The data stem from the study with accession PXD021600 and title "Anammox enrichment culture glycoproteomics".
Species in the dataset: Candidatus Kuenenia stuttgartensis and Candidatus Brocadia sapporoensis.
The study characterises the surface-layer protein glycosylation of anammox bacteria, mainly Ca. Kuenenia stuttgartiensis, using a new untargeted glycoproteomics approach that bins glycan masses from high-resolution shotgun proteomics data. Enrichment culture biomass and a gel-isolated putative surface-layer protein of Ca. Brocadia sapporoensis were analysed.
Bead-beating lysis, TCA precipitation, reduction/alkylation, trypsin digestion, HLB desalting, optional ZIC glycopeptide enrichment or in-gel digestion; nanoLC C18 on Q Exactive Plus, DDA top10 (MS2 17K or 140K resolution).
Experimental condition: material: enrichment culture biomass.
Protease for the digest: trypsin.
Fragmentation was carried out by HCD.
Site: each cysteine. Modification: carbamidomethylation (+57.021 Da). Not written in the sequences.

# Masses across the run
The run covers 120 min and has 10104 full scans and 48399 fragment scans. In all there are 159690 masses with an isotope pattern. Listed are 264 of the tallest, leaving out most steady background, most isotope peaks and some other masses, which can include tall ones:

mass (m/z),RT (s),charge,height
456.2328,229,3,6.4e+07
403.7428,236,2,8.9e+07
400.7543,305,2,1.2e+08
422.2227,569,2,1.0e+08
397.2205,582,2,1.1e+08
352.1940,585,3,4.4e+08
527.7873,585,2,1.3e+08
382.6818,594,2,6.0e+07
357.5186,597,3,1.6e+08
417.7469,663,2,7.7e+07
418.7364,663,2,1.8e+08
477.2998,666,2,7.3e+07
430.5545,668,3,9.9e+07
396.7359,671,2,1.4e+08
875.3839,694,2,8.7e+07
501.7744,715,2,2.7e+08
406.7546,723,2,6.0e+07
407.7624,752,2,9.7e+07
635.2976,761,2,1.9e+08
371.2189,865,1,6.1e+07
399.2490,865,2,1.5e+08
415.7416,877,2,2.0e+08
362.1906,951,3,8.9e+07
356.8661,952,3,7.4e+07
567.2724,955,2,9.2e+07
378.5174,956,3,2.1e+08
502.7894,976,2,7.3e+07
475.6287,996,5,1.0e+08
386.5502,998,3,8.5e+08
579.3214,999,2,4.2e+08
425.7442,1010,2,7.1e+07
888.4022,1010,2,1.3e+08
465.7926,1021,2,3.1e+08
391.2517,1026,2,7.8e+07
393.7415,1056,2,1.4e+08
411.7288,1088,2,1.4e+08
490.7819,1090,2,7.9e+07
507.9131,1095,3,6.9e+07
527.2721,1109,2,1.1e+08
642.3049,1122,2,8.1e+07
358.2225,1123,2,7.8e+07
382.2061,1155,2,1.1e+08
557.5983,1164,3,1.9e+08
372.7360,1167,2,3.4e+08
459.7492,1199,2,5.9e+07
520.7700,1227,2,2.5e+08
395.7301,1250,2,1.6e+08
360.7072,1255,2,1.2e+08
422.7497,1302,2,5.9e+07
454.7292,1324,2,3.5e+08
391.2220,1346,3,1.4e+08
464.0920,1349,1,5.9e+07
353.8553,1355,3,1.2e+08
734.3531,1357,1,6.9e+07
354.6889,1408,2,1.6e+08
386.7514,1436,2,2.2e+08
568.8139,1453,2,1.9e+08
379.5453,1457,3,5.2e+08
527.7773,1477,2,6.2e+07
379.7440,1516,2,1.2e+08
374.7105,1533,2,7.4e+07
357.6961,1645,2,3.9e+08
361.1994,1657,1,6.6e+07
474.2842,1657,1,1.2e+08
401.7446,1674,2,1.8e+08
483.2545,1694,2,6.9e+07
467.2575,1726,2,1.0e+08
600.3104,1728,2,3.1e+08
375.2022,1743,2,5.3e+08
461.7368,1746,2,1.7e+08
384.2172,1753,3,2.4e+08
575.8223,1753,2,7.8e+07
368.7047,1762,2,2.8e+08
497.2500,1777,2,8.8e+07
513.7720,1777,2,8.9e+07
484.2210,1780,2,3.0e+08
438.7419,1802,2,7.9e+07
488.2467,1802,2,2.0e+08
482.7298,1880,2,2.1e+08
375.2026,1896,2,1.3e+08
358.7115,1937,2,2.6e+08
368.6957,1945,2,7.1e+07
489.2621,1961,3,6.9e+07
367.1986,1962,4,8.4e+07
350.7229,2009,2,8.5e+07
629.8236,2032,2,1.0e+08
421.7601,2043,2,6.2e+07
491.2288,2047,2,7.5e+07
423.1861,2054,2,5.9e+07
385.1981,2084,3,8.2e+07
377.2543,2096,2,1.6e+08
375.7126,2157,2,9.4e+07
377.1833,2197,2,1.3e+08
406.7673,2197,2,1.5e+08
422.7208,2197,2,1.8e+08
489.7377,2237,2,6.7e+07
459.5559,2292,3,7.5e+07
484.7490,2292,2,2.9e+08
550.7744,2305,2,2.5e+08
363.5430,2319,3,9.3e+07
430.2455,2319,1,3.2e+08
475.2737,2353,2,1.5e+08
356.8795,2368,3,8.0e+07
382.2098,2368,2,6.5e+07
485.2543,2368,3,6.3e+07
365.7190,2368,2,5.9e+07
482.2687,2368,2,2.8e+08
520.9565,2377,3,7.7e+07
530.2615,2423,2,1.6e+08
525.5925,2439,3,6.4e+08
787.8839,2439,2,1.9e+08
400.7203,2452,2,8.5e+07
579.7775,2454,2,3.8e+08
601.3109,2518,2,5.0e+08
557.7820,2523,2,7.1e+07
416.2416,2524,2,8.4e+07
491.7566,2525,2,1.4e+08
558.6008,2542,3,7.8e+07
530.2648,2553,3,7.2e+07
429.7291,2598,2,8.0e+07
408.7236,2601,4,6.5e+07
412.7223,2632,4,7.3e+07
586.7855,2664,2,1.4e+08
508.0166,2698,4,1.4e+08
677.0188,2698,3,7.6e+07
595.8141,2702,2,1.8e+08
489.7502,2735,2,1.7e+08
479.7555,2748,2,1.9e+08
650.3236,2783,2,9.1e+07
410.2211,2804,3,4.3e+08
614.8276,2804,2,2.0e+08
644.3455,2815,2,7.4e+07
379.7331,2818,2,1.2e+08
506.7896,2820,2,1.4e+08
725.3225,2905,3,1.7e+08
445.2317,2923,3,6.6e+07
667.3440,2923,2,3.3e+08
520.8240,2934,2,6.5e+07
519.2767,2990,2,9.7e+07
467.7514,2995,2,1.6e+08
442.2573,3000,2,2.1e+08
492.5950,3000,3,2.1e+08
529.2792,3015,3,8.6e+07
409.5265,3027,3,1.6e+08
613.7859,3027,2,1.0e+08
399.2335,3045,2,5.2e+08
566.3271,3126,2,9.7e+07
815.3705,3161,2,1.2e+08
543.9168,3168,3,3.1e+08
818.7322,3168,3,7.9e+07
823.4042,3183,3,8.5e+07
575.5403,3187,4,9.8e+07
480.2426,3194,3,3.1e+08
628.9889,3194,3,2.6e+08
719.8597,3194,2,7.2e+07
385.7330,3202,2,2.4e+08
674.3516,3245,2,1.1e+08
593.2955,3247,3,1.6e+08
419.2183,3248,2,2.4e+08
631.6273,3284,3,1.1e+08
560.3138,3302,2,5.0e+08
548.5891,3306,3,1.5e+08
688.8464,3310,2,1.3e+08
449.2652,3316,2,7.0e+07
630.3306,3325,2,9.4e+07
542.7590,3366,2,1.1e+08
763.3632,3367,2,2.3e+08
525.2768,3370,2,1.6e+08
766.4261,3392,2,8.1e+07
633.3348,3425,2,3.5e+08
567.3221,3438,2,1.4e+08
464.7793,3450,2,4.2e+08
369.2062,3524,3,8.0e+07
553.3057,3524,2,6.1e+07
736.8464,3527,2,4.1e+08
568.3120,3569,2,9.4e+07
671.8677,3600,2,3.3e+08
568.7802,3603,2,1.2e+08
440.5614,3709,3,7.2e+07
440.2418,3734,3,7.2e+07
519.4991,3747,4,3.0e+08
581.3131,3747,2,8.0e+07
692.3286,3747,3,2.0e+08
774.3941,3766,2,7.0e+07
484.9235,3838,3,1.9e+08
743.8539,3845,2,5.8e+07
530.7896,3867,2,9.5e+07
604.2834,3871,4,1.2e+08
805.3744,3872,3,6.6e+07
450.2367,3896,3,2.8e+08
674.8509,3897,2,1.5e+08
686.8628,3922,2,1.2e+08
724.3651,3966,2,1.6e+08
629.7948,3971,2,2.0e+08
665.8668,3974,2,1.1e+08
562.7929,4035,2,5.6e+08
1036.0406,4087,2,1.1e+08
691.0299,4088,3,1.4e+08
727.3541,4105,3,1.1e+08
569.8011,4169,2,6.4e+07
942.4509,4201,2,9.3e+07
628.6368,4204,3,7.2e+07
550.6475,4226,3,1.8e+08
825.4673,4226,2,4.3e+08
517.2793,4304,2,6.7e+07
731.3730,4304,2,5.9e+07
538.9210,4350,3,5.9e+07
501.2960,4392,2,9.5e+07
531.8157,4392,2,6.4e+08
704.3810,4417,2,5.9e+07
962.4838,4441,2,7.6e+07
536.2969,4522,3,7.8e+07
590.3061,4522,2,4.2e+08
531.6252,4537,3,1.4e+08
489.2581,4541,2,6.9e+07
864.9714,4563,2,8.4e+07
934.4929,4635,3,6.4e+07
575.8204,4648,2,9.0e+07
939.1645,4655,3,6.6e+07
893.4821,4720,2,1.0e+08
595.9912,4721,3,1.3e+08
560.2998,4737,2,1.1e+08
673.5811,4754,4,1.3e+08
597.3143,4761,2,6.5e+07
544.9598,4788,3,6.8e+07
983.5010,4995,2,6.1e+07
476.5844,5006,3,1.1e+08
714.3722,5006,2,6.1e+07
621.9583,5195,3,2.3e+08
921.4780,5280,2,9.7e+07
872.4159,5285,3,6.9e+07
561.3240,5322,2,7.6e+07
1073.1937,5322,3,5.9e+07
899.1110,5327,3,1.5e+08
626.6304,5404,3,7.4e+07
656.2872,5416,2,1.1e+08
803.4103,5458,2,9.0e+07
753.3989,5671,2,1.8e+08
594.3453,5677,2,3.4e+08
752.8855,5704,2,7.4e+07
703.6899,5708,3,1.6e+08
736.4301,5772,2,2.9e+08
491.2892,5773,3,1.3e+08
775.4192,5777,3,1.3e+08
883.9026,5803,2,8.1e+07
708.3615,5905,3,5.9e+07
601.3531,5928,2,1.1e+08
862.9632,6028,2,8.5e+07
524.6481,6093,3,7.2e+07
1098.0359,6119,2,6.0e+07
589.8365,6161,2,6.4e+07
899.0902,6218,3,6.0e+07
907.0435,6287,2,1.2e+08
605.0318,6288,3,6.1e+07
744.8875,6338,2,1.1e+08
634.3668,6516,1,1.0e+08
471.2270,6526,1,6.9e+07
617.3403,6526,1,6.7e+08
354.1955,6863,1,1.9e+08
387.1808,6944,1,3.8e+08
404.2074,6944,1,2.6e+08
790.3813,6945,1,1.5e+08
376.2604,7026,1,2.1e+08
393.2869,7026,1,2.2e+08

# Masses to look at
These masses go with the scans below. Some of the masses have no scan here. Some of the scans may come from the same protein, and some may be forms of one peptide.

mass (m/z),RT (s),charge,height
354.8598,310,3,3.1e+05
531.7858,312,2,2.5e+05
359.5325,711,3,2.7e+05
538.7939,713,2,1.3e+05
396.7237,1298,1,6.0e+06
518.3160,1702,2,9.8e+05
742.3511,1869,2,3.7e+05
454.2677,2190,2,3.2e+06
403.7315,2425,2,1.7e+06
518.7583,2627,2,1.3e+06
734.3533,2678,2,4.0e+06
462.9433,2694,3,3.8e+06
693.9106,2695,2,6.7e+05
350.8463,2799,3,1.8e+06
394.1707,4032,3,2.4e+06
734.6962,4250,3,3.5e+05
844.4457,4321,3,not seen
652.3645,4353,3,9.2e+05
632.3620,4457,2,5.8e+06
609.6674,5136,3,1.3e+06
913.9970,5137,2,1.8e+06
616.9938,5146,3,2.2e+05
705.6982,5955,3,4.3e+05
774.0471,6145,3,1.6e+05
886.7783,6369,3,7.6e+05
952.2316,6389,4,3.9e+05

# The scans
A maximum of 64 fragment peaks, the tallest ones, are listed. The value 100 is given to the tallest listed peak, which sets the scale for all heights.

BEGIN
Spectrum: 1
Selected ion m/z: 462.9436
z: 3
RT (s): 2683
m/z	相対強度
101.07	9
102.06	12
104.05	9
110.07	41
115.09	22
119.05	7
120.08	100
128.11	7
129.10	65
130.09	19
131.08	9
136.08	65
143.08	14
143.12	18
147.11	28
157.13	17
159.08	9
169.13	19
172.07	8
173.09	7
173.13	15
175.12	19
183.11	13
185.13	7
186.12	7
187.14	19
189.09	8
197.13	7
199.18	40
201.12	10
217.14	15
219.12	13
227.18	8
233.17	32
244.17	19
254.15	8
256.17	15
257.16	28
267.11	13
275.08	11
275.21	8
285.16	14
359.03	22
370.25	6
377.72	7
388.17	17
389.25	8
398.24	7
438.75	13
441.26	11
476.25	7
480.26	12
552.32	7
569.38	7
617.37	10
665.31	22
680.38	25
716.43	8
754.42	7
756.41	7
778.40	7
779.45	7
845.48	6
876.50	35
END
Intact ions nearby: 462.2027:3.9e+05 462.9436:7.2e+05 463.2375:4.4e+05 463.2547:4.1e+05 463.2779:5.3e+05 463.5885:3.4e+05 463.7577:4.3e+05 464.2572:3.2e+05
Annotation: {"136.08": "Y immonium", "129.10": "y1-H2O", "199.18": "a2", "876.50": "y9", "147.11": "y1", "680.38": "y7", "130.09": "y1-NH3", "285.16": "IGGG internal", "438.75": "y9^2", "389.25": "y4", "172.07": "GGG internal", "254.15": "PVG internal", "227.18": "b2", "275.21": "y2", "552.32": "y5", "398.24": "b5", "779.45": "y8", "370.25": "a5"}
Peptide: IIGGGLPVGAYGGKK
Estimated confidence: 0.99
From: Glutamate-1-semialdehyde 2,1-aminomutase (hemL, Q1Q3G1, Kuenenia stuttgartiensis)

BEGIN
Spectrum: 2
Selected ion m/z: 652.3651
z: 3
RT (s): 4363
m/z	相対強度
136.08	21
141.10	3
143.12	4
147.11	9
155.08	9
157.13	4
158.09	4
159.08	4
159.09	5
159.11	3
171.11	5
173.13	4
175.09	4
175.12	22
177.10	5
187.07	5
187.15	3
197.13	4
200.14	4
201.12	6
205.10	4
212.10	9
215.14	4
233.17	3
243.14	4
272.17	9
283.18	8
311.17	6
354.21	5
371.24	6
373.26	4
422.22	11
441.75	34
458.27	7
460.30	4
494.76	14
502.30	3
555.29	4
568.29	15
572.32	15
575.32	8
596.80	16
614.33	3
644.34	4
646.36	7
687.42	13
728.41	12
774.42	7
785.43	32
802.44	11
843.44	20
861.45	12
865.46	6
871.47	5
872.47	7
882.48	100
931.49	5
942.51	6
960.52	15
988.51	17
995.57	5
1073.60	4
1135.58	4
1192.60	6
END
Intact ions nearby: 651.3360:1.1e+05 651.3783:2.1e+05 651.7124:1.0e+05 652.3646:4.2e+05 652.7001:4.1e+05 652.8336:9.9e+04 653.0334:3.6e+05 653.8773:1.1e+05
Annotation: {"882.48": "y9", "441.75": "y9^2", "785.43": "y8", "175.12": "y1", "843.44": "b8-H2O", "572.32": "y5", "960.52": "b9", "728.41": "y7", "861.45": "b8", "422.22": "b8-H2O^2", "212.10": "PGG internal", "155.08": "PG internal", "575.32": "b5", "458.27": "y4", "774.42": "b7", "646.36": "b6", "311.17": "PGGV internal", "371.24": "y3", "865.46": "y9-NH3", "942.51": "b9-H2O", "354.21": "y3-NH3", "995.57": "y10", "187.07": "DA internal", "460.30": "b4", "200.14": "b2", "159.08": "DA-CO internal", "158.09": "y1-NH3", "1073.60": "b10", "555.29": "y5-NH3", "197.13": "PV internal"}
Peptide: KAFLDAQSVIPGGVNSPVR
Estimated confidence: 0.99
From: Glutamate-1-semialdehyde 2,1-aminomutase (hemL, Q1Q3G1, Kuenenia stuttgartiensis)

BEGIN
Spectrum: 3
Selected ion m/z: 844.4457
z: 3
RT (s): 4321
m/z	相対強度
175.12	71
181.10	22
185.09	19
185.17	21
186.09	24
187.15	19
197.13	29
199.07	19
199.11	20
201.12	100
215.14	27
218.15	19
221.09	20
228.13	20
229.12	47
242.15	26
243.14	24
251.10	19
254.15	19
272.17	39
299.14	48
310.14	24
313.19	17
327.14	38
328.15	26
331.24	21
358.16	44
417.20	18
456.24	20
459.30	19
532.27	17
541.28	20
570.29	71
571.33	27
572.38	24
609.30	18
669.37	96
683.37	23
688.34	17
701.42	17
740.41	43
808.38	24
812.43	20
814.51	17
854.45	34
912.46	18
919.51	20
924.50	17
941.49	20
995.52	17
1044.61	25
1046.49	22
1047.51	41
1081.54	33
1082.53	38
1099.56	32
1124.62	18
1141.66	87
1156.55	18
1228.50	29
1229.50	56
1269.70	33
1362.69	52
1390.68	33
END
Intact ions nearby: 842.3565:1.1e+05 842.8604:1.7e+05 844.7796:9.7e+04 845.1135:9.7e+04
Annotation: {"201.12": "y2-NH3", "669.37": "b6", "1141.66": "y10", "1362.69": "a14", "740.41": "b7", "1082.53": "b11-NH3", "854.45": "b8", "1081.54": "y21^2", "1269.70": "y12", "1390.68": "b14", "1099.56": "b11", "571.33": "y10^2", "328.15": "PTE internal", "242.15": "AVA internal", "1044.61": "y9", "572.38": "y5", "310.14": "PTE-H2O internal", "683.37": "PTELEI internal", "331.24": "y3", "541.28": "b11-H2O^2", "456.24": "b9^2", "459.30": "y4", "218.15": "y2", "1124.62": "y10-NH3", "814.51": "y7", "701.42": "y6", "313.19": "QLA internal"}
Peptide: RVNEAVANGTSYGAPTELEIQLAK
Estimated confidence: 0.99
From: Glutamate-1-semialdehyde 2,1-aminomutase (hemL, Q1Q3G1, Kuenenia stuttgartiensis)

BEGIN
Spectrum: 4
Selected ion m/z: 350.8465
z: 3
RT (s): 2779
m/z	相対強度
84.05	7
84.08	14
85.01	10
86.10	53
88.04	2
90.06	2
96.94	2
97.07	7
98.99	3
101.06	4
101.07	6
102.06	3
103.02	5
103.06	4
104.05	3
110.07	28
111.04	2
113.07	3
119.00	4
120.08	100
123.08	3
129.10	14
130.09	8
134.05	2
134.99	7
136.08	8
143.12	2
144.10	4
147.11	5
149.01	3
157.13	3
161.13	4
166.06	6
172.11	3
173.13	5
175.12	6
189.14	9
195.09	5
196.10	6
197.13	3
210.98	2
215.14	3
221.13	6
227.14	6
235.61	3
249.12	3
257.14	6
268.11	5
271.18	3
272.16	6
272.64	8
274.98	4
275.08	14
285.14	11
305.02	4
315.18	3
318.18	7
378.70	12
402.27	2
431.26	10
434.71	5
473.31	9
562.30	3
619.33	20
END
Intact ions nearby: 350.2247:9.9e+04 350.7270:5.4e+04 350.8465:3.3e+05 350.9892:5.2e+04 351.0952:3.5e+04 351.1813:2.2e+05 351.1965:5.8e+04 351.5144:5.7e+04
Annotation: {"120.08": "F immonium", "86.10": "L/I immonium", "110.07": "H immonium", "619.33": "y5", "378.70": "y6^2", "285.14": "FH internal", "431.26": "y3", "189.14": "y1", "318.18": "y2", "84.05": "E-H2O immonium", "257.14": "FH-CO internal", "195.09": "HG internal", "104.05": "M immonium", "562.30": "y4", "102.06": "E immonium", "172.11": "y1-NH3"}
Peptide: FFHGMLER[Methyl]
Estimated confidence: 0.70
Not ruled out: FFHGMLE[Methyl]R 0.20
Positional isomers that this scan does not fully resolve.
From: Glutamate-1-semialdehyde 2,1-aminomutase (hemL, Q1Q3G1, Kuenenia stuttgartiensis)

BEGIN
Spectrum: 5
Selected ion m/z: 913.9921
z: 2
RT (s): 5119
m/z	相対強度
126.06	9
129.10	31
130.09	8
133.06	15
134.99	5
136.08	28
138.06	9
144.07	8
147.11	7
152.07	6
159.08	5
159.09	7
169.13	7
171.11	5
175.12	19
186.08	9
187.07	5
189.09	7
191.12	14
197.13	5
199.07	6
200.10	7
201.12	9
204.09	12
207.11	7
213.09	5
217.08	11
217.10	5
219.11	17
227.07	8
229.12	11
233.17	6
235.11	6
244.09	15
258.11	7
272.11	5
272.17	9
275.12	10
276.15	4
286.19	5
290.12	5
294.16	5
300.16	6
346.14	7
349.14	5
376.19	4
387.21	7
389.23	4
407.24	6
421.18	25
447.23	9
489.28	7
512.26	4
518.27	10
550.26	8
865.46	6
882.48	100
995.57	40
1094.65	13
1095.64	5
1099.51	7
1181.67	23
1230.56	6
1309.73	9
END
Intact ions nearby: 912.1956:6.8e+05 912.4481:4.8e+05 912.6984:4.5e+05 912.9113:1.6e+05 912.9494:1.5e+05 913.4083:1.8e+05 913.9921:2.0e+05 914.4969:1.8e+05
Against scan 2, the neutral mass is about 128.10 Da lighter. Recurring here: scan 2's y1, y9 and y10. Shifted by that mass: scan 2's b5 to 447.23 (b4 here), b6 to 518.27 (b5 here).
Annotation: {"882.48": "y9", "995.57": "y10", "1181.67": "y12", "175.12": "y1", "219.11": "b2", "191.12": "a2", "1094.65": "y11", "518.27": "b5", "1309.73": "y13", "447.23": "b4", "489.28": "y10-H2O^2", "300.16": "LDA internal", "865.46": "y9-NH3", "376.19": "FLD internal"}
Peptide: AFLDAQSVIPGGVNSPVR
Estimated confidence: 0.90
From: Glutamate-1-semialdehyde 2,1-aminomutase (hemL, Q1Q3G1, Kuenenia stuttgartiensis)

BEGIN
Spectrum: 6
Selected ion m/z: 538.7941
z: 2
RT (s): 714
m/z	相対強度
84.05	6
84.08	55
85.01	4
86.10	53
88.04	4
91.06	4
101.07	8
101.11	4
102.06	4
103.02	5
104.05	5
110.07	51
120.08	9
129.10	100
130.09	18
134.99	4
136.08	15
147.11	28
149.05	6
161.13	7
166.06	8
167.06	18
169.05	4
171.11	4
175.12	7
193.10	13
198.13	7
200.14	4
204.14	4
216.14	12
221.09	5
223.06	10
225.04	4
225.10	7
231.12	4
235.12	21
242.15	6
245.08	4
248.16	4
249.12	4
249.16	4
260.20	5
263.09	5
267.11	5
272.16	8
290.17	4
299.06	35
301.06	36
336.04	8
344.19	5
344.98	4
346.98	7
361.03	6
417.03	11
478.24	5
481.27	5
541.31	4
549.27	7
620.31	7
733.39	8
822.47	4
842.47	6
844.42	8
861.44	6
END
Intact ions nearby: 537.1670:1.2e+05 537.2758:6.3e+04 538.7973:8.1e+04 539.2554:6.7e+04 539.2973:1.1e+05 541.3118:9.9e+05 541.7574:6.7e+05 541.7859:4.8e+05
Annotation: {"129.10": "y1-H2O", "84.08": "K-NH3 immonium", "86.10": "L/I immonium", "147.11": "y1", "130.09": "y1-NH3", "216.14": "b2", "733.39": "y7", "844.42": "y8-NH3", "272.16": "y2-H2O", "101.07": "Q immonium", "620.31": "y6", "549.27": "y5", "198.13": "b2-H2O", "84.05": "Q-NH3 immonium", "861.44": "y8", "478.24": "y4", "344.19": "b3", "104.05": "M immonium", "290.17": "y2", "101.11": "K immonium"}
Peptide: SKQLAAGME[Methyl]K
Estimated confidence: 0.90
From: Glutamate-1-semialdehyde 2,1-aminomutase (hemL, Q1Q3G1, Kuenenia stuttgartiensis)

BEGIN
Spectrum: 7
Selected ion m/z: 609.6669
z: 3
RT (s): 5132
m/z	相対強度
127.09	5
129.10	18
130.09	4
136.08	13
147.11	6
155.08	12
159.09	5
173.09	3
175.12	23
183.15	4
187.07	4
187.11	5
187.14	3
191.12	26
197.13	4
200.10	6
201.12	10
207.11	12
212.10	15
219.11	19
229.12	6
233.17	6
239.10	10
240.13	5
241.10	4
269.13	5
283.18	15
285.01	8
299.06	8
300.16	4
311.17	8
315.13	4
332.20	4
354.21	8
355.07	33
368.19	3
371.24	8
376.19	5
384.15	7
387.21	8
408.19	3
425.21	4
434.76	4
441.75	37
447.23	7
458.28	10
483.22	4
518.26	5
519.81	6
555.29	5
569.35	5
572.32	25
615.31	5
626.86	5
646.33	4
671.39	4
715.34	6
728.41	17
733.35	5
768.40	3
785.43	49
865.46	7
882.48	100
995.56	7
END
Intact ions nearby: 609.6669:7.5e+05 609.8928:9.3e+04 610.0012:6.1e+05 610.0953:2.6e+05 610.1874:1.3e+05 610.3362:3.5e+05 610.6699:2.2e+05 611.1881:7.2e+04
Same neutral mass as scan 5, in a different charge state and at about the same time. Shared peaks include that scan's b2, b4, b5, y1, y9 and y10.
Annotation: {"882.48": "y9", "785.43": "y8", "441.75": "y9^2", "191.12": "a2", "572.32": "y5", "175.12": "y1", "219.11": "b2", "728.41": "y7", "212.10": "PGG internal", "155.08": "PG internal", "201.12": "LD-CO internal", "458.28": "y4", "371.24": "y3", "354.21": "y3-NH3", "311.17": "PGGV internal", "995.56": "y10", "447.23": "b4", "865.46": "y9-NH3", "229.12": "LD internal", "715.34": "b7-H2O", "200.10": "AQ internal", "187.11": "SV internal", "376.19": "FLD internal", "127.09": "PG-CO internal", "518.26": "b5", "733.35": "b7", "555.29": "y5-NH3", "425.21": "PGGVN internal", "671.39": "y6", "315.13": "DAQ internal", "332.20": "b3", "300.16": "LDA internal", "187.07": "DA internal", "197.13": "PV internal", "646.33": "b6", "768.40": "y8-NH3"}
Peptide: AFLDAQSVIPGGVNSPVR
Estimated confidence: 0.99
From: Glutamate-1-semialdehyde 2,1-aminomutase (hemL, Q1Q3G1, Kuenenia stuttgartiensis)

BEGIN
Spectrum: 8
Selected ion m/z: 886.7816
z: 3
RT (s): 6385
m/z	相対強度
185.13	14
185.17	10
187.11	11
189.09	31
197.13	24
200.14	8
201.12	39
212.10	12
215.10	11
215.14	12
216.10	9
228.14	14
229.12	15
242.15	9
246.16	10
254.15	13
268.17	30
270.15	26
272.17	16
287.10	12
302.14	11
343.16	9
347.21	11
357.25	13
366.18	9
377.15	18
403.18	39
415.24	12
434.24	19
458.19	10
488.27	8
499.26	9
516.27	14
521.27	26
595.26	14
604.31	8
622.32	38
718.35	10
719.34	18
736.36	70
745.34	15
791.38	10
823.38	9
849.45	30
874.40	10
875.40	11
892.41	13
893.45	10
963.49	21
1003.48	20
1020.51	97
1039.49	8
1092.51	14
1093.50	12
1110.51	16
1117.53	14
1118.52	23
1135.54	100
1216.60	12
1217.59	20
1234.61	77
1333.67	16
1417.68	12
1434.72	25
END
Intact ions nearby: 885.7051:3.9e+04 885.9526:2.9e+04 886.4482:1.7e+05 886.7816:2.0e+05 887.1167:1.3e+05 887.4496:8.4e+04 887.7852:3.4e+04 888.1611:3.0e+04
Annotation: no assignments
Peptide: no peptide assigned
A peptide near this m/z would explain some peaks: TSVDINDFFAITVVDGNLNTSSTAR [z=3] - b2 189.09, y2 246.16, y3 347.21, b4 403.18, y4 434.24, y5 521.27, y7 736.36, b7 745.34, y8 849.45, b8 892.41, y9 963.49, y10 1020.51, b10 1110.51, y11 1135.54, y12 1234.61, y13 1333.67, y14 1434.72

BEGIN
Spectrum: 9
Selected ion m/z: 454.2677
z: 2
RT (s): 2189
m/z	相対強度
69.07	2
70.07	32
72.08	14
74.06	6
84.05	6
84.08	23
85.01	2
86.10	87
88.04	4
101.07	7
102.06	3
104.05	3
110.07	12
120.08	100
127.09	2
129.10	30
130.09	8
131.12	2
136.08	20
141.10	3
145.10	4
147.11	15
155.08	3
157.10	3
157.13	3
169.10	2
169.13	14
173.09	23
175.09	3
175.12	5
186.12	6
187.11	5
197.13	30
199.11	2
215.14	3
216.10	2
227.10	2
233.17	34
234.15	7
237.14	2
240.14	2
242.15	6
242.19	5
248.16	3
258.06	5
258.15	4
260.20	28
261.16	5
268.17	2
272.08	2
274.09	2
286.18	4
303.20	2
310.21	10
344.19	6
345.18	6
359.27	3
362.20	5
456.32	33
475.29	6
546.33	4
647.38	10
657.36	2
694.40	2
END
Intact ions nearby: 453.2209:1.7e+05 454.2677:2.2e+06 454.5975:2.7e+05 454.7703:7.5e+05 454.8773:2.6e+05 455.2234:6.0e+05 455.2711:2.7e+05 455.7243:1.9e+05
Annotation: {"120.08": "F immonium", "86.10": "L/I immonium", "233.17": "a2", "197.13": "LT-H2O internal", "129.10": "y1-H2O", "84.08": "K-NH3 immonium", "173.09": "TA internal", "147.11": "y1", "647.38": "y6", "130.09": "y1-NH3", "101.07": "Q immonium", "234.15": "y2", "84.05": "Q-NH3 immonium", "345.18": "y3-NH3", "74.06": "T immonium", "344.19": "b3-H2O", "242.15": "LQ internal", "475.29": "y4", "261.16": "b2", "362.20": "b3", "286.18": "LTA internal", "546.33": "b5", "145.10": "TA-CO internal", "155.08": "TA-H2O internal", "215.14": "LT internal", "657.36": "b6-NH3", "216.10": "QS internal", "268.17": "LTA-H2O internal"}
Peptide: FLTALQSK
Estimated confidence: 0.99
From: Small ribosomal subunit protein bS20 (rpsT, Q1PYZ4, Kuenenia stuttgartiensis)

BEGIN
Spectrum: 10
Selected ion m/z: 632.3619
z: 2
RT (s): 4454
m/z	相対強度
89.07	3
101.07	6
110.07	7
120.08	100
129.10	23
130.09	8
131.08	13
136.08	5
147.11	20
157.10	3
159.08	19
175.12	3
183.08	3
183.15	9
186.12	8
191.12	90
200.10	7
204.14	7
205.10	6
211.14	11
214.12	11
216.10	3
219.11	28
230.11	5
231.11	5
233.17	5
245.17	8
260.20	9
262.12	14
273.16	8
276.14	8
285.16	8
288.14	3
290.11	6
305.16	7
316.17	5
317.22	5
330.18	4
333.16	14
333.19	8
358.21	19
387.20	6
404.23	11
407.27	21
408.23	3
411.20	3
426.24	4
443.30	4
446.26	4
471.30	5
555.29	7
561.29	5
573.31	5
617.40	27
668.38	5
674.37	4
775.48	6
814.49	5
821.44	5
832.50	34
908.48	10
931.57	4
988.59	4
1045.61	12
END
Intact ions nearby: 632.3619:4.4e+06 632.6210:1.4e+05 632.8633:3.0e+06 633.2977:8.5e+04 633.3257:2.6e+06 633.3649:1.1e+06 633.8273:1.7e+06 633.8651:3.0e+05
Annotation: {"120.08": "F immonium", "191.12": "a2", "832.50": "y8", "219.11": "b2", "617.40": "y5", "129.10": "y1-H2O", "407.27": "y3", "147.11": "y1", "358.21": "PIF internal", "333.16": "b4", "262.12": "FGG internal", "1045.61": "y11", "211.14": "PI internal", "214.12": "GGV internal", "260.20": "y2", "183.15": "PI-CO internal", "130.09": "y1-NH3", "276.14": "b3", "305.16": "a4", "775.48": "y7", "205.10": "FG internal", "814.49": "y8-H2O", "471.30": "PIFI internal", "988.59": "y10", "931.57": "y9", "157.10": "GV internal", "216.10": "GGT internal"}
Peptide: AFGGVGGTPIFIK
Estimated confidence: 0.99
From: Glutamate-1-semialdehyde 2,1-aminomutase (hemL, Q1Q3G1, Kuenenia stuttgartiensis)
Probable co-eluting peptide: SAAQSFIDELGK [z=2] - b2 159.08, y2 204.14, b3 230.11, y3 317.22, y4 446.26, y5 561.29, y6 674.37, y7 821.44, y8 908.48

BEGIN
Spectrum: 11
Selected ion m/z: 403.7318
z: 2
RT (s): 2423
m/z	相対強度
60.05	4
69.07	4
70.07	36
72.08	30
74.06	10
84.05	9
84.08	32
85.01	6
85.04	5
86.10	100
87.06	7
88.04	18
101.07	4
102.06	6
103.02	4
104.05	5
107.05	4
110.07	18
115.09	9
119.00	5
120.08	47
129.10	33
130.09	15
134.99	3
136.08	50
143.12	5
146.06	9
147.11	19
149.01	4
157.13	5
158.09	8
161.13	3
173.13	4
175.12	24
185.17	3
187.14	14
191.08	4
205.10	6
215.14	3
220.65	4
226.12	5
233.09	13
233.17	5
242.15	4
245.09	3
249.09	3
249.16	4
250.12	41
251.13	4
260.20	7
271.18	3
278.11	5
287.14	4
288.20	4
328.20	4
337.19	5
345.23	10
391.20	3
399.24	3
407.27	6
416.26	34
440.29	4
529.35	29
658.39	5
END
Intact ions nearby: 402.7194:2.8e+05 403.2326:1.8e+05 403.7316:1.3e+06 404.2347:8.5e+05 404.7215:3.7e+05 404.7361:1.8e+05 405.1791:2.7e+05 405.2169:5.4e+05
Annotation: {"86.10": "L/I immonium", "136.08": "Y immonium", "250.12": "a2", "416.26": "y4", "529.35": "y5", "175.12": "y1", "345.23": "y3", "158.09": "y1-NH3", "87.06": "a1", "278.11": "b2", "242.15": "LAG internal", "328.20": "y3-NH3", "288.20": "y2", "391.20": "b3", "271.18": "y2-NH3", "399.24": "y4-NH3"}
Peptide: NYLAGLR
Estimated confidence: 0.95
From: Glutamate-1-semialdehyde 2,1-aminomutase (hemL, Q1Q3G1, Kuenenia stuttgartiensis)

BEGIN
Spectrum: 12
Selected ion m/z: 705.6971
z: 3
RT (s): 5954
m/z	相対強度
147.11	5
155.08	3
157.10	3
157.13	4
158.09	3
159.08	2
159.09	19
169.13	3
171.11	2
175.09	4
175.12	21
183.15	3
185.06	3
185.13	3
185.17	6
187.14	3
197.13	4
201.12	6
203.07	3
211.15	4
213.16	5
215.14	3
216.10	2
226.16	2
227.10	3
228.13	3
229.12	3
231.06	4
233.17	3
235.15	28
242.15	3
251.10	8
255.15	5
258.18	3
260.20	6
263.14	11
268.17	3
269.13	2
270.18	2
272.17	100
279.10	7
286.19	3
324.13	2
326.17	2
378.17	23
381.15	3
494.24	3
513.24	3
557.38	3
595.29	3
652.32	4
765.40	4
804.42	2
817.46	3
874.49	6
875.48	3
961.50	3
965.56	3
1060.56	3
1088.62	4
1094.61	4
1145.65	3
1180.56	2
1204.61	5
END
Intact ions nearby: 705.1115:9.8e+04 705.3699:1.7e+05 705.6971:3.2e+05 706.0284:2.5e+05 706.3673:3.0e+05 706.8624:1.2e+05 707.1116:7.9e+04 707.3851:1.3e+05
Annotation: {"272.17": "y2", "235.15": "a2", "378.17": "b3", "175.12": "y1", "159.09": "W immonium", "263.14": "b2", "251.10": "DY-CO internal", "279.10": "DY internal", "255.15": "y2-NH3", "765.40": "y7", "1088.62": "y10", "652.32": "y6", "211.15": "PL internal", "158.09": "y1-NH3", "155.08": "GP internal", "157.10": "VG internal", "1145.65": "y11", "268.17": "GPL internal", "183.15": "PL-CO internal", "595.29": "y5", "381.15": "GHAD internal", "324.13": "HAD internal", "171.11": "LG internal"}
Peptide: YVDYVGSWGPLILGHADPR
Estimated confidence: 0.99
From: Glutamate-1-semialdehyde 2,1-aminomutase (hemL, Q1Q3G1, Kuenenia stuttgartiensis)

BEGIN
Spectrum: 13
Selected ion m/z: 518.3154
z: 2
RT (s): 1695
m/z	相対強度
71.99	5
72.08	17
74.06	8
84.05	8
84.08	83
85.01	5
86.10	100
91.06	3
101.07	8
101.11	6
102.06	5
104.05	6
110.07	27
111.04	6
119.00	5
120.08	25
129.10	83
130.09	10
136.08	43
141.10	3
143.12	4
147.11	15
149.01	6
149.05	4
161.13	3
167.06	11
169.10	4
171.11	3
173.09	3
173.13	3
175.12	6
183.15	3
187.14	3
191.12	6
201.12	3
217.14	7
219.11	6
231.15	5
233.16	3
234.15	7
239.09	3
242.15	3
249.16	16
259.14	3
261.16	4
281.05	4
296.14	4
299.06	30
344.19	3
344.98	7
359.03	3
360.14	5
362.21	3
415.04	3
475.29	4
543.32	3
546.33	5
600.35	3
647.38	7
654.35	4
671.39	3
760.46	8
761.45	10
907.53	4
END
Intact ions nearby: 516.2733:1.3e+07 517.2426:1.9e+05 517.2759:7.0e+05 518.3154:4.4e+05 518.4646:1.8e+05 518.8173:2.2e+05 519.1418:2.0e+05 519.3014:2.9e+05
Relative to scan 9, the neutral mass is about 128.10 Da heavier. Recurring here: scan 9's y1, y2, y4 and y6.
Annotation: {"86.10": "L/I immonium", "129.10": "y1-H2O", "84.08": "K-NH3 immonium", "120.08": "F immonium", "147.11": "y1", "130.09": "y1-NH3", "84.05": "Q-NH3 immonium", "101.07": "Q immonium", "74.06": "T immonium", "760.46": "y7", "234.15": "y2", "647.38": "y6", "101.11": "a1", "546.33": "y5", "907.53": "y8", "475.29": "y4", "344.19": "y3-H2O", "362.21": "y3", "259.14": "b2-NH3"}
Peptide: KFLTALQSK
Estimated confidence: 0.99
From: Small ribosomal subunit protein bS20 (rpsT, Q1PYZ4, Kuenenia stuttgartiensis)

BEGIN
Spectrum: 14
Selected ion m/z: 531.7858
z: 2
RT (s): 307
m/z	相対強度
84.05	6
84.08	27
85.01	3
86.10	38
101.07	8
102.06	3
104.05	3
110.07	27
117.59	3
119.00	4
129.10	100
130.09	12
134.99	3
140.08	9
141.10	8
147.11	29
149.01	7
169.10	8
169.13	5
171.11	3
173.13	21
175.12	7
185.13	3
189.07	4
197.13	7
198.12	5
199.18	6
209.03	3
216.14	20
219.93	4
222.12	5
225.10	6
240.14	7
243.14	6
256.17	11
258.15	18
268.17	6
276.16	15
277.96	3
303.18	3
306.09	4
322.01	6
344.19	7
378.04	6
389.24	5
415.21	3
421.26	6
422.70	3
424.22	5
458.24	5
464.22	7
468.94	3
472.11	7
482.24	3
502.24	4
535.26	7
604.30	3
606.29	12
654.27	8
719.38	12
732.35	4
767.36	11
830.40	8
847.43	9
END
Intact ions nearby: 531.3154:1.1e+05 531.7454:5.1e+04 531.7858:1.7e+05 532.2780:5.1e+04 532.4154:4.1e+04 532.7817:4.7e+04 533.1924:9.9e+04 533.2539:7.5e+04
Relative to scan 6, the neutral mass is about 14.02 Da lighter. The peaks in common include scan 6's b2, b3 and y1. Shifted by that mass: that scan's y2 to 276.16, y4 to 464.22, y5 to 535.26, y6 to 606.29, y7 to 719.38.
Annotation: {"129.10": "y1-H2O", "86.10": "L/I immonium", "147.11": "y1", "84.08": "K-NH3 immonium", "216.14": "b2", "258.15": "y2-H2O", "276.16": "y2", "130.09": "y1-NH3", "719.38": "y7", "606.29": "y6", "256.17": "LAA internal", "847.43": "y8", "101.07": "Q immonium", "830.40": "y8-NH3", "464.22": "y4", "535.26": "y5", "344.19": "b3", "84.05": "E-H2O immonium", "424.22": "y8^2", "198.12": "b2-H2O", "415.21": "y8-H2O^2", "104.05": "M immonium", "102.06": "E immonium"}
Peptide: SKQLAAGMEK
Estimated confidence: 0.99
From: Glutamate-1-semialdehyde 2,1-aminomutase (hemL, Q1Q3G1, Kuenenia stuttgartiensis)

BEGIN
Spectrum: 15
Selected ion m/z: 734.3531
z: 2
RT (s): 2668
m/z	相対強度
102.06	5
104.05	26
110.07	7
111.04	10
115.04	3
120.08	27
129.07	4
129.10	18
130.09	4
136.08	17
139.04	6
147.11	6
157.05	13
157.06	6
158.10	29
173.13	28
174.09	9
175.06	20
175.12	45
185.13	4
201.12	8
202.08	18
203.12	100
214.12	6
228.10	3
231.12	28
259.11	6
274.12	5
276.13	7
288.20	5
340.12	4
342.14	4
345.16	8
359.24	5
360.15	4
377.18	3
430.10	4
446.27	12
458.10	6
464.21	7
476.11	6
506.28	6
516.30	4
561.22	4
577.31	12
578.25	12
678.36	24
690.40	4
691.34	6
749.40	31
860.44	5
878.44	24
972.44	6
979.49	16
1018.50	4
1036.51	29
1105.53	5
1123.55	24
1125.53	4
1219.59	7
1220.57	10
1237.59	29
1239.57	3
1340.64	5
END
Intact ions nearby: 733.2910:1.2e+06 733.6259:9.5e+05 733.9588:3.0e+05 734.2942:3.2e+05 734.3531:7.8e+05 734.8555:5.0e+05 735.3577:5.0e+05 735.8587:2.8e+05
Annotation: {"203.12": "a2", "175.12": "y1", "749.40": "y7", "1237.59": "y12", "1036.51": "y10", "231.12": "b2", "104.05": "M immonium", "1123.55": "y11", "878.44": "y8", "678.36": "y6", "202.08": "NS internal", "979.49": "y9", "577.31": "y5", "446.27": "y4", "1220.57": "y12-NH3", "174.09": "NS-CO internal", "345.16": "b3", "1219.59": "y12-H2O", "214.12": "VN internal", "259.11": "NSG internal", "1105.53": "y11-H2O", "102.06": "E immonium", "860.44": "y8-H2O", "359.24": "y3", "288.20": "y2", "1018.50": "y10-H2O", "360.15": "NSGT internal", "185.13": "AI internal"}
Peptide: MVNSGTEATMSAIR
Estimated confidence: 0.99
From: Glutamate-1-semialdehyde 2,1-aminomutase (hemL, Q1Q3G1, Kuenenia stuttgartiensis)

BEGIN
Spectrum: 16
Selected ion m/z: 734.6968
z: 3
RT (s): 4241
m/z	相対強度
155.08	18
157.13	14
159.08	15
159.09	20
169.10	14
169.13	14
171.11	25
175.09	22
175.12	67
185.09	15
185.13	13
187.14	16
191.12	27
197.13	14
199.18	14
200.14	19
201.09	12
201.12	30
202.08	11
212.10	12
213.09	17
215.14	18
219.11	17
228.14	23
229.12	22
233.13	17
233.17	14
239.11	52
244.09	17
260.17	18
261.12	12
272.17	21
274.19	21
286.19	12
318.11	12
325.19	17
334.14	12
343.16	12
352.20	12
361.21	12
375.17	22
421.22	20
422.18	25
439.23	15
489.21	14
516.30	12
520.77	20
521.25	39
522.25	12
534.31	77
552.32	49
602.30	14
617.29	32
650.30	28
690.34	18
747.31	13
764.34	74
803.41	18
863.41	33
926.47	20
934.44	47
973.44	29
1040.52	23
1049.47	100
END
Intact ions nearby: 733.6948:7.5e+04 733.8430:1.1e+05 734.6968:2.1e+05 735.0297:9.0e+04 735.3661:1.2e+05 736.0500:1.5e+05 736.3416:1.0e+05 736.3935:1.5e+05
Annotation: {"1049.47": "y9", "534.31": "b5-H2O", "764.34": "y6", "175.12": "y1", "239.11": "b2", "552.32": "b5", "934.44": "y8", "521.25": "y4", "863.41": "y7", "201.12": "IS internal", "650.30": "y5", "422.18": "y3", "171.11": "AV internal", "228.14": "NI internal", "1040.52": "b9", "229.12": "ID internal", "375.17": "PYN internal", "926.47": "b8", "421.22": "b4-H2O", "520.77": "b9^2", "200.14": "NI-CO internal", "215.14": "TI internal", "325.19": "b6^2", "244.09": "NE internal", "187.14": "TI-CO internal", "439.23": "b4", "602.30": "PYNNI internal", "197.13": "TI-H2O internal", "489.21": "PYNN internal", "747.31": "y6-NH3", "261.12": "y4^2", "343.16": "NID internal", "352.20": "b3"}
Peptide: HTISLPYNNIDAVNEVCSR
Estimated confidence: 0.99
From: Glutamate-1-semialdehyde 2,1-aminomutase (hemL, Q1Q3G1, Kuenenia stuttgartiensis)

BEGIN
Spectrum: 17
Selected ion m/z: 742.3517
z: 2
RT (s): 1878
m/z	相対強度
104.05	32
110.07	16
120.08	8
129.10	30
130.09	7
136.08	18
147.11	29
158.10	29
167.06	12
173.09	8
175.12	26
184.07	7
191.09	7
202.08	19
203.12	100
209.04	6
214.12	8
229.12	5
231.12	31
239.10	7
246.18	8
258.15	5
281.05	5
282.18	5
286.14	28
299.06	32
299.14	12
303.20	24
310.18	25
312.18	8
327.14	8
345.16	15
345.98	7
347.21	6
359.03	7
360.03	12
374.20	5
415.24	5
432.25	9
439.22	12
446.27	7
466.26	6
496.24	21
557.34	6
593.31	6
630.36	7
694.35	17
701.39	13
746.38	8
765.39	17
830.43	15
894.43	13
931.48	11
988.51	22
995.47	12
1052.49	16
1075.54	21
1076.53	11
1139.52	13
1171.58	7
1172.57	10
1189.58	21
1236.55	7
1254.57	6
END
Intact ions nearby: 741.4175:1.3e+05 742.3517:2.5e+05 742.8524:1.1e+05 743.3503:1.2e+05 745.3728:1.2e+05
Against scan 15, the neutral mass is about 16.00 Da heavier. Recurring here: scan 15's b2, b3, y1 and y4. Shifted by that mass: scan 15's y5 to 593.31, y6 to 694.35, y7 to 765.39, y8 to 894.43, y9 to 995.47.
Annotation: {"203.12": "a2", "104.05": "M immonium", "231.12": "b2", "175.12": "y1", "988.51": "y10-CH4SO", "1075.54": "y11-CH4SO", "694.35": "y6", "765.39": "y7", "1052.49": "y10", "830.43": "y8-CH4SO", "345.16": "b3", "894.43": "y8", "1139.52": "y11", "701.39": "y7-CH4SO", "995.47": "y9", "931.48": "y9-CH4SO", "1236.55": "y12-NH3", "446.27": "y4", "593.31": "y5", "374.20": "y7-H2O^2"}
Peptide: MVNSGTEATM[Oxidation]SAIR
Estimated confidence: 0.99
From: Glutamate-1-semialdehyde 2,1-aminomutase (hemL, Q1Q3G1, Kuenenia stuttgartiensis)

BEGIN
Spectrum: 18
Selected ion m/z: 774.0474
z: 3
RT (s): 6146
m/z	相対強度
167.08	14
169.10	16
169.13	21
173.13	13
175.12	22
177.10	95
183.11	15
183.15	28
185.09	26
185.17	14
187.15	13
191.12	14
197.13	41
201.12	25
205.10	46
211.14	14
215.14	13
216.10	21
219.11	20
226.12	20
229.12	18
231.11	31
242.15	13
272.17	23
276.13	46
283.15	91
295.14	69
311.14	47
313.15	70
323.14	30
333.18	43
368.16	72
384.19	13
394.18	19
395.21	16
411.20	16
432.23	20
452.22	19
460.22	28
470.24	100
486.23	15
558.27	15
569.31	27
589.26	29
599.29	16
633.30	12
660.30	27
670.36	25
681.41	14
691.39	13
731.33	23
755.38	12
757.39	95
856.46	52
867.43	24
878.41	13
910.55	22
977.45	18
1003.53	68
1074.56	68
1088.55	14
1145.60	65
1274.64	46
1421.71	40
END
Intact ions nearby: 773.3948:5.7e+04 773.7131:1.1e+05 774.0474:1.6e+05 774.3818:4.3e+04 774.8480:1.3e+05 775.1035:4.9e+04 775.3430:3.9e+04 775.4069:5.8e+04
Annotation: {"470.24": "y4", "757.39": "y7", "177.10": "a2", "283.15": "FY-CO internal", "368.16": "b3", "313.15": "PSQ internal", "295.14": "PSQ-H2O internal", "1074.56": "y10", "1003.53": "y9", "1145.60": "y11", "856.46": "y8", "311.14": "FY internal", "1274.64": "y12", "205.10": "b2", "276.13": "QF internal", "333.18": "y3", "1421.71": "y13", "589.26": "PSQFE internal", "460.22": "PSQF internal", "660.30": "PSQFEA internal", "569.31": "y5", "185.09": "PS internal", "670.36": "y6", "201.12": "TV internal", "867.43": "y16^2", "216.10": "SQ internal", "219.11": "FA internal", "452.22": "y4-H2O", "169.10": "AP internal", "183.11": "TV-H2O internal", "191.12": "FA-CO internal", "167.08": "PS-H2O internal", "384.19": "APSQ internal", "173.13": "TV-CO internal"}
Peptide: GFYFAPSQFEAAFVSTVHGEK selected as M+1
Estimated confidence: 0.99
From: Glutamate-1-semialdehyde 2,1-aminomutase (hemL, Q1Q3G1, Kuenenia stuttgartiensis)

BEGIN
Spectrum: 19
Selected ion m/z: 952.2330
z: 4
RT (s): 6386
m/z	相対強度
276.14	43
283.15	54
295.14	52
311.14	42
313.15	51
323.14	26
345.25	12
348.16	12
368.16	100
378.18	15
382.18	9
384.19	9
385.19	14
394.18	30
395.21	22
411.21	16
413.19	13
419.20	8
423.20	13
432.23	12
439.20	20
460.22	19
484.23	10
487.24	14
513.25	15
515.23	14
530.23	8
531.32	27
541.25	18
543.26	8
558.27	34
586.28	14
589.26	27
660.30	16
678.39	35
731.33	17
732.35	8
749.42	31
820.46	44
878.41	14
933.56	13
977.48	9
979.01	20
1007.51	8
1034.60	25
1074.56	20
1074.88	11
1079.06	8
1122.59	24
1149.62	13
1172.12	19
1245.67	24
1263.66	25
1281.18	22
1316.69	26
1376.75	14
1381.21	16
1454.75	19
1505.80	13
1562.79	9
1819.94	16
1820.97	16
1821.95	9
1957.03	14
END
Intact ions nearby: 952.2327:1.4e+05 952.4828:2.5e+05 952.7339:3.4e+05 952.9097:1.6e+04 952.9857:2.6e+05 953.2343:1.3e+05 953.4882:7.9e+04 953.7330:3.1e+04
Annotation: {"368.16": "b3", "283.15": "FY-CO internal", "295.14": "PSQ-H2O internal", "313.15": "PSQ internal", "820.46": "y8", "276.14": "QF internal", "311.14": "FY internal", "678.39": "y6", "558.27": "a5", "749.42": "y7", "531.32": "y5", "589.26": "PSQFE internal", "1316.69": "y25^2", "1263.66": "y12", "1034.60": "y10", "1122.59": "y21^2", "1245.67": "y23^2", "1281.18": "y24^2", "979.01": "y18^2", "1172.12": "y22^2", "460.22": "PSQF internal", "1454.75": "y27^2", "660.30": "PSQFEA internal", "1819.94": "y17", "1381.21": "y26^2", "487.24": "a4", "515.23": "b4", "1376.75": "y13", "1957.03": "y18", "586.28": "b5", "1505.80": "y14", "1149.62": "y11", "423.20": "VHGE internal", "933.56": "y9", "345.25": "y3", "348.16": "FEA internal", "384.19": "APSQ internal", "382.18": "YFA internal", "1079.06": "y20^2", "419.20": "FEAA internal"}
Peptide: GFYFAPSQFEAAFVSTVHGEKEINDTIAAFGEVVK
Estimated confidence: 0.99
From: Glutamate-1-semialdehyde 2,1-aminomutase (hemL, Q1Q3G1, Kuenenia stuttgartiensis)

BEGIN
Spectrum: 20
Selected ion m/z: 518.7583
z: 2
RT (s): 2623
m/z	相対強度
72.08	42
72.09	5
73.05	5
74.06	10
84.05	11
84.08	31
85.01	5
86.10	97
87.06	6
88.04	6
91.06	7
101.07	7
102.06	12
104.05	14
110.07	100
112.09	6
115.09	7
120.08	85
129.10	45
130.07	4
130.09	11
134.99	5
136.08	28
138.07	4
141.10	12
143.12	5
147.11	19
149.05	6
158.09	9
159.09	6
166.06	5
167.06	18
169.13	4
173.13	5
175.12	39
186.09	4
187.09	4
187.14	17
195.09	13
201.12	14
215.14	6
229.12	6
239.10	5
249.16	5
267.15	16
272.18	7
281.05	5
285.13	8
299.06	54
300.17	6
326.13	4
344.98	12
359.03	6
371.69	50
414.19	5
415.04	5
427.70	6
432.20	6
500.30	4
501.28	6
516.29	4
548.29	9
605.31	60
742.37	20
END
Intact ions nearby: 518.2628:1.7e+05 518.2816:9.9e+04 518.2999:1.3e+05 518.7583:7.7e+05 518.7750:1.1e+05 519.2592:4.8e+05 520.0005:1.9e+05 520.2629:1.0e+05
Annotation: {"110.07": "H immonium", "86.10": "L/I immonium", "120.08": "F immonium", "605.31": "y5", "371.69": "y6^2", "175.12": "y1", "742.37": "y6", "267.15": "a2", "104.05": "M immonium", "195.09": "HG internal", "102.06": "E immonium", "84.05": "E-H2O immonium", "548.29": "y4", "158.09": "y1-NH3", "285.13": "FH internal", "432.20": "b3", "112.09": "R-NH3 immonium", "414.19": "b3-H2O", "326.13": "HGM internal"}
Peptide: FFHGMLER
Estimated confidence: 0.65
From: Glutamate-1-semialdehyde 2,1-aminomutase (hemL, Q1Q3G1, Kuenenia stuttgartiensis), if the peptide is right

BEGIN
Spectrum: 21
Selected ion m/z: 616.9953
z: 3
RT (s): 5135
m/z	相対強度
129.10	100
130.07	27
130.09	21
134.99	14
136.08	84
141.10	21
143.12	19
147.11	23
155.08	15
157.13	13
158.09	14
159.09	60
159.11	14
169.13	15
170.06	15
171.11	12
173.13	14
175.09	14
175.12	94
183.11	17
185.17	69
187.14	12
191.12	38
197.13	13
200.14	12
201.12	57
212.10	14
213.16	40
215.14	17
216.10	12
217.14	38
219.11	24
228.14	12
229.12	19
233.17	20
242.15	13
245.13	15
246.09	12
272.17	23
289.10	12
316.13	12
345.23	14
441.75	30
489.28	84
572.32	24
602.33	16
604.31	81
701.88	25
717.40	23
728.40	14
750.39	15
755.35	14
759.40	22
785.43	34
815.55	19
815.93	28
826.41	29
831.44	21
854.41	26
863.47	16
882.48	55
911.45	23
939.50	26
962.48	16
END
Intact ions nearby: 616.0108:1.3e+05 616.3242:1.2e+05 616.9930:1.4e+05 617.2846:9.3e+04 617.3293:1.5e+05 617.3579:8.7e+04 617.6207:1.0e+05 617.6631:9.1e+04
Annotation: no assignments
Peptide: no reliable match

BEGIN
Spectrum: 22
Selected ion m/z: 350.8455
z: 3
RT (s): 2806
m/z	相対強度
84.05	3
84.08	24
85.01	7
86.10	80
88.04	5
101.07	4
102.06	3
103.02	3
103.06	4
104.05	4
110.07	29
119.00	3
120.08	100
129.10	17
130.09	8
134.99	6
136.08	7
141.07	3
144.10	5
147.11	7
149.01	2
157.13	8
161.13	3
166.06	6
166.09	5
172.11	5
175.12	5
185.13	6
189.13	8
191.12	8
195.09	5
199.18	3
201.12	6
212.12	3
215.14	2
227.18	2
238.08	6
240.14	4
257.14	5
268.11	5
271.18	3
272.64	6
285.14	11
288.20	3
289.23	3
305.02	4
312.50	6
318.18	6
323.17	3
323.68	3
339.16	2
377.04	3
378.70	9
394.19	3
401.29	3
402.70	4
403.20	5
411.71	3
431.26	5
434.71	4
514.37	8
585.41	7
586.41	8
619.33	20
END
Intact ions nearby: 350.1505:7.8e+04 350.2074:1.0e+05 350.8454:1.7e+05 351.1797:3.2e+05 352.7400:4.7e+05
Annotation: {"120.08": "F immonium", "86.10": "L/I immonium", "110.07": "H immonium", "619.33": "y5", "285.14": "FH internal", "378.70": "y6^2", "189.13": "y1", "318.18": "y2", "257.14": "FH-CO internal", "195.09": "HG internal", "431.26": "y3", "172.11": "y1-NH3", "104.05": "M immonium", "84.05": "E-H2O immonium", "102.06": "E immonium"}
Peptide: FFHGMLER[Methyl]
Estimated confidence: 0.55
Not ruled out: FFHGMLE[Methyl]R 0.15
Positional isomers that this scan does not fully resolve.
From: Glutamate-1-semialdehyde 2,1-aminomutase (hemL, Q1Q3G1, Kuenenia stuttgartiensis), if the peptide is right

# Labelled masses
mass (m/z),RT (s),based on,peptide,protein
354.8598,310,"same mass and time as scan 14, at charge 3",SKQLAAGMEK,hemL
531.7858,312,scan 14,SKQLAAGMEK,hemL
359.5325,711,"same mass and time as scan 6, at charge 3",SKQLAAGME[Methyl]K,hemL
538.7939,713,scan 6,SKQLAAGME[Methyl]K,hemL
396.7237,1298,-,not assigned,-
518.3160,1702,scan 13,KFLTALQSK,rpsT
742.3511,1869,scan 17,MVNSGTEATM[Oxidation]SAIR,hemL
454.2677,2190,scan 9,FLTALQSK,rpsT
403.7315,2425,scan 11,NYLAGLR,hemL
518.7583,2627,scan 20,FFHGMLER (uncertain),"hemL, if the peptide is right"
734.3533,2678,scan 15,MVNSGTEATMSAIR,hemL
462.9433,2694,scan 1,IIGGGLPVGAYGGKK,hemL
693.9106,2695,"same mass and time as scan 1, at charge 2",IIGGGLPVGAYGGKK,hemL
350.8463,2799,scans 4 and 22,FFHGMLER[Methyl] (site uncertain),hemL
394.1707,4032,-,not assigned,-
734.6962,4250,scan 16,HTISLPYNNIDAVNEVCSR,hemL
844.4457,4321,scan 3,RVNEAVANGTSYGAPTELEIQLAK,hemL
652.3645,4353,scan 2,KAFLDAQSVIPGGVNSPVR,hemL
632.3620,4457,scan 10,AFGGVGGTPIFIK,hemL
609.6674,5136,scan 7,AFLDAQSVIPGGVNSPVR,hemL
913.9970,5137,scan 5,AFLDAQSVIPGGVNSPVR,hemL
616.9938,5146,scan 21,not assigned,-
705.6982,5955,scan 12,YVDYVGSWGPLILGHADPR,hemL
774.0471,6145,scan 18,GFYFAPSQFEAAFVSTVHGEK selected as M+1,hemL
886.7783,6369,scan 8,not assigned,-
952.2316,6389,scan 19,GFYFAPSQFEAAFVSTVHGEKEINDTIAAFGEVVK,hemL

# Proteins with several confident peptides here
- Scans 1, 2, 3, 4, 5, 6, 7, 10, 11, 12, 14, 15, 16, 17, 18 and 19: 13 peptides of Glutamate-1-semialdehyde 2,1-aminomutase (hemL, Q1Q3G1, Kuenenia stuttgartiensis). These scans cover residues 35-66, 81-99, 103-126, 140-153, 204-222, 247-253, 295-309, 357-366 and 410-452 of its 454 residues. Scans 20 and 22 may belong here too.
- Scans 9 and 13: 2 peptides of Small ribosomal subunit protein bS20 (rpsT, Q1PYZ4, Kuenenia stuttgartiensis). These scans cover residues 34-42 of its 94 residues.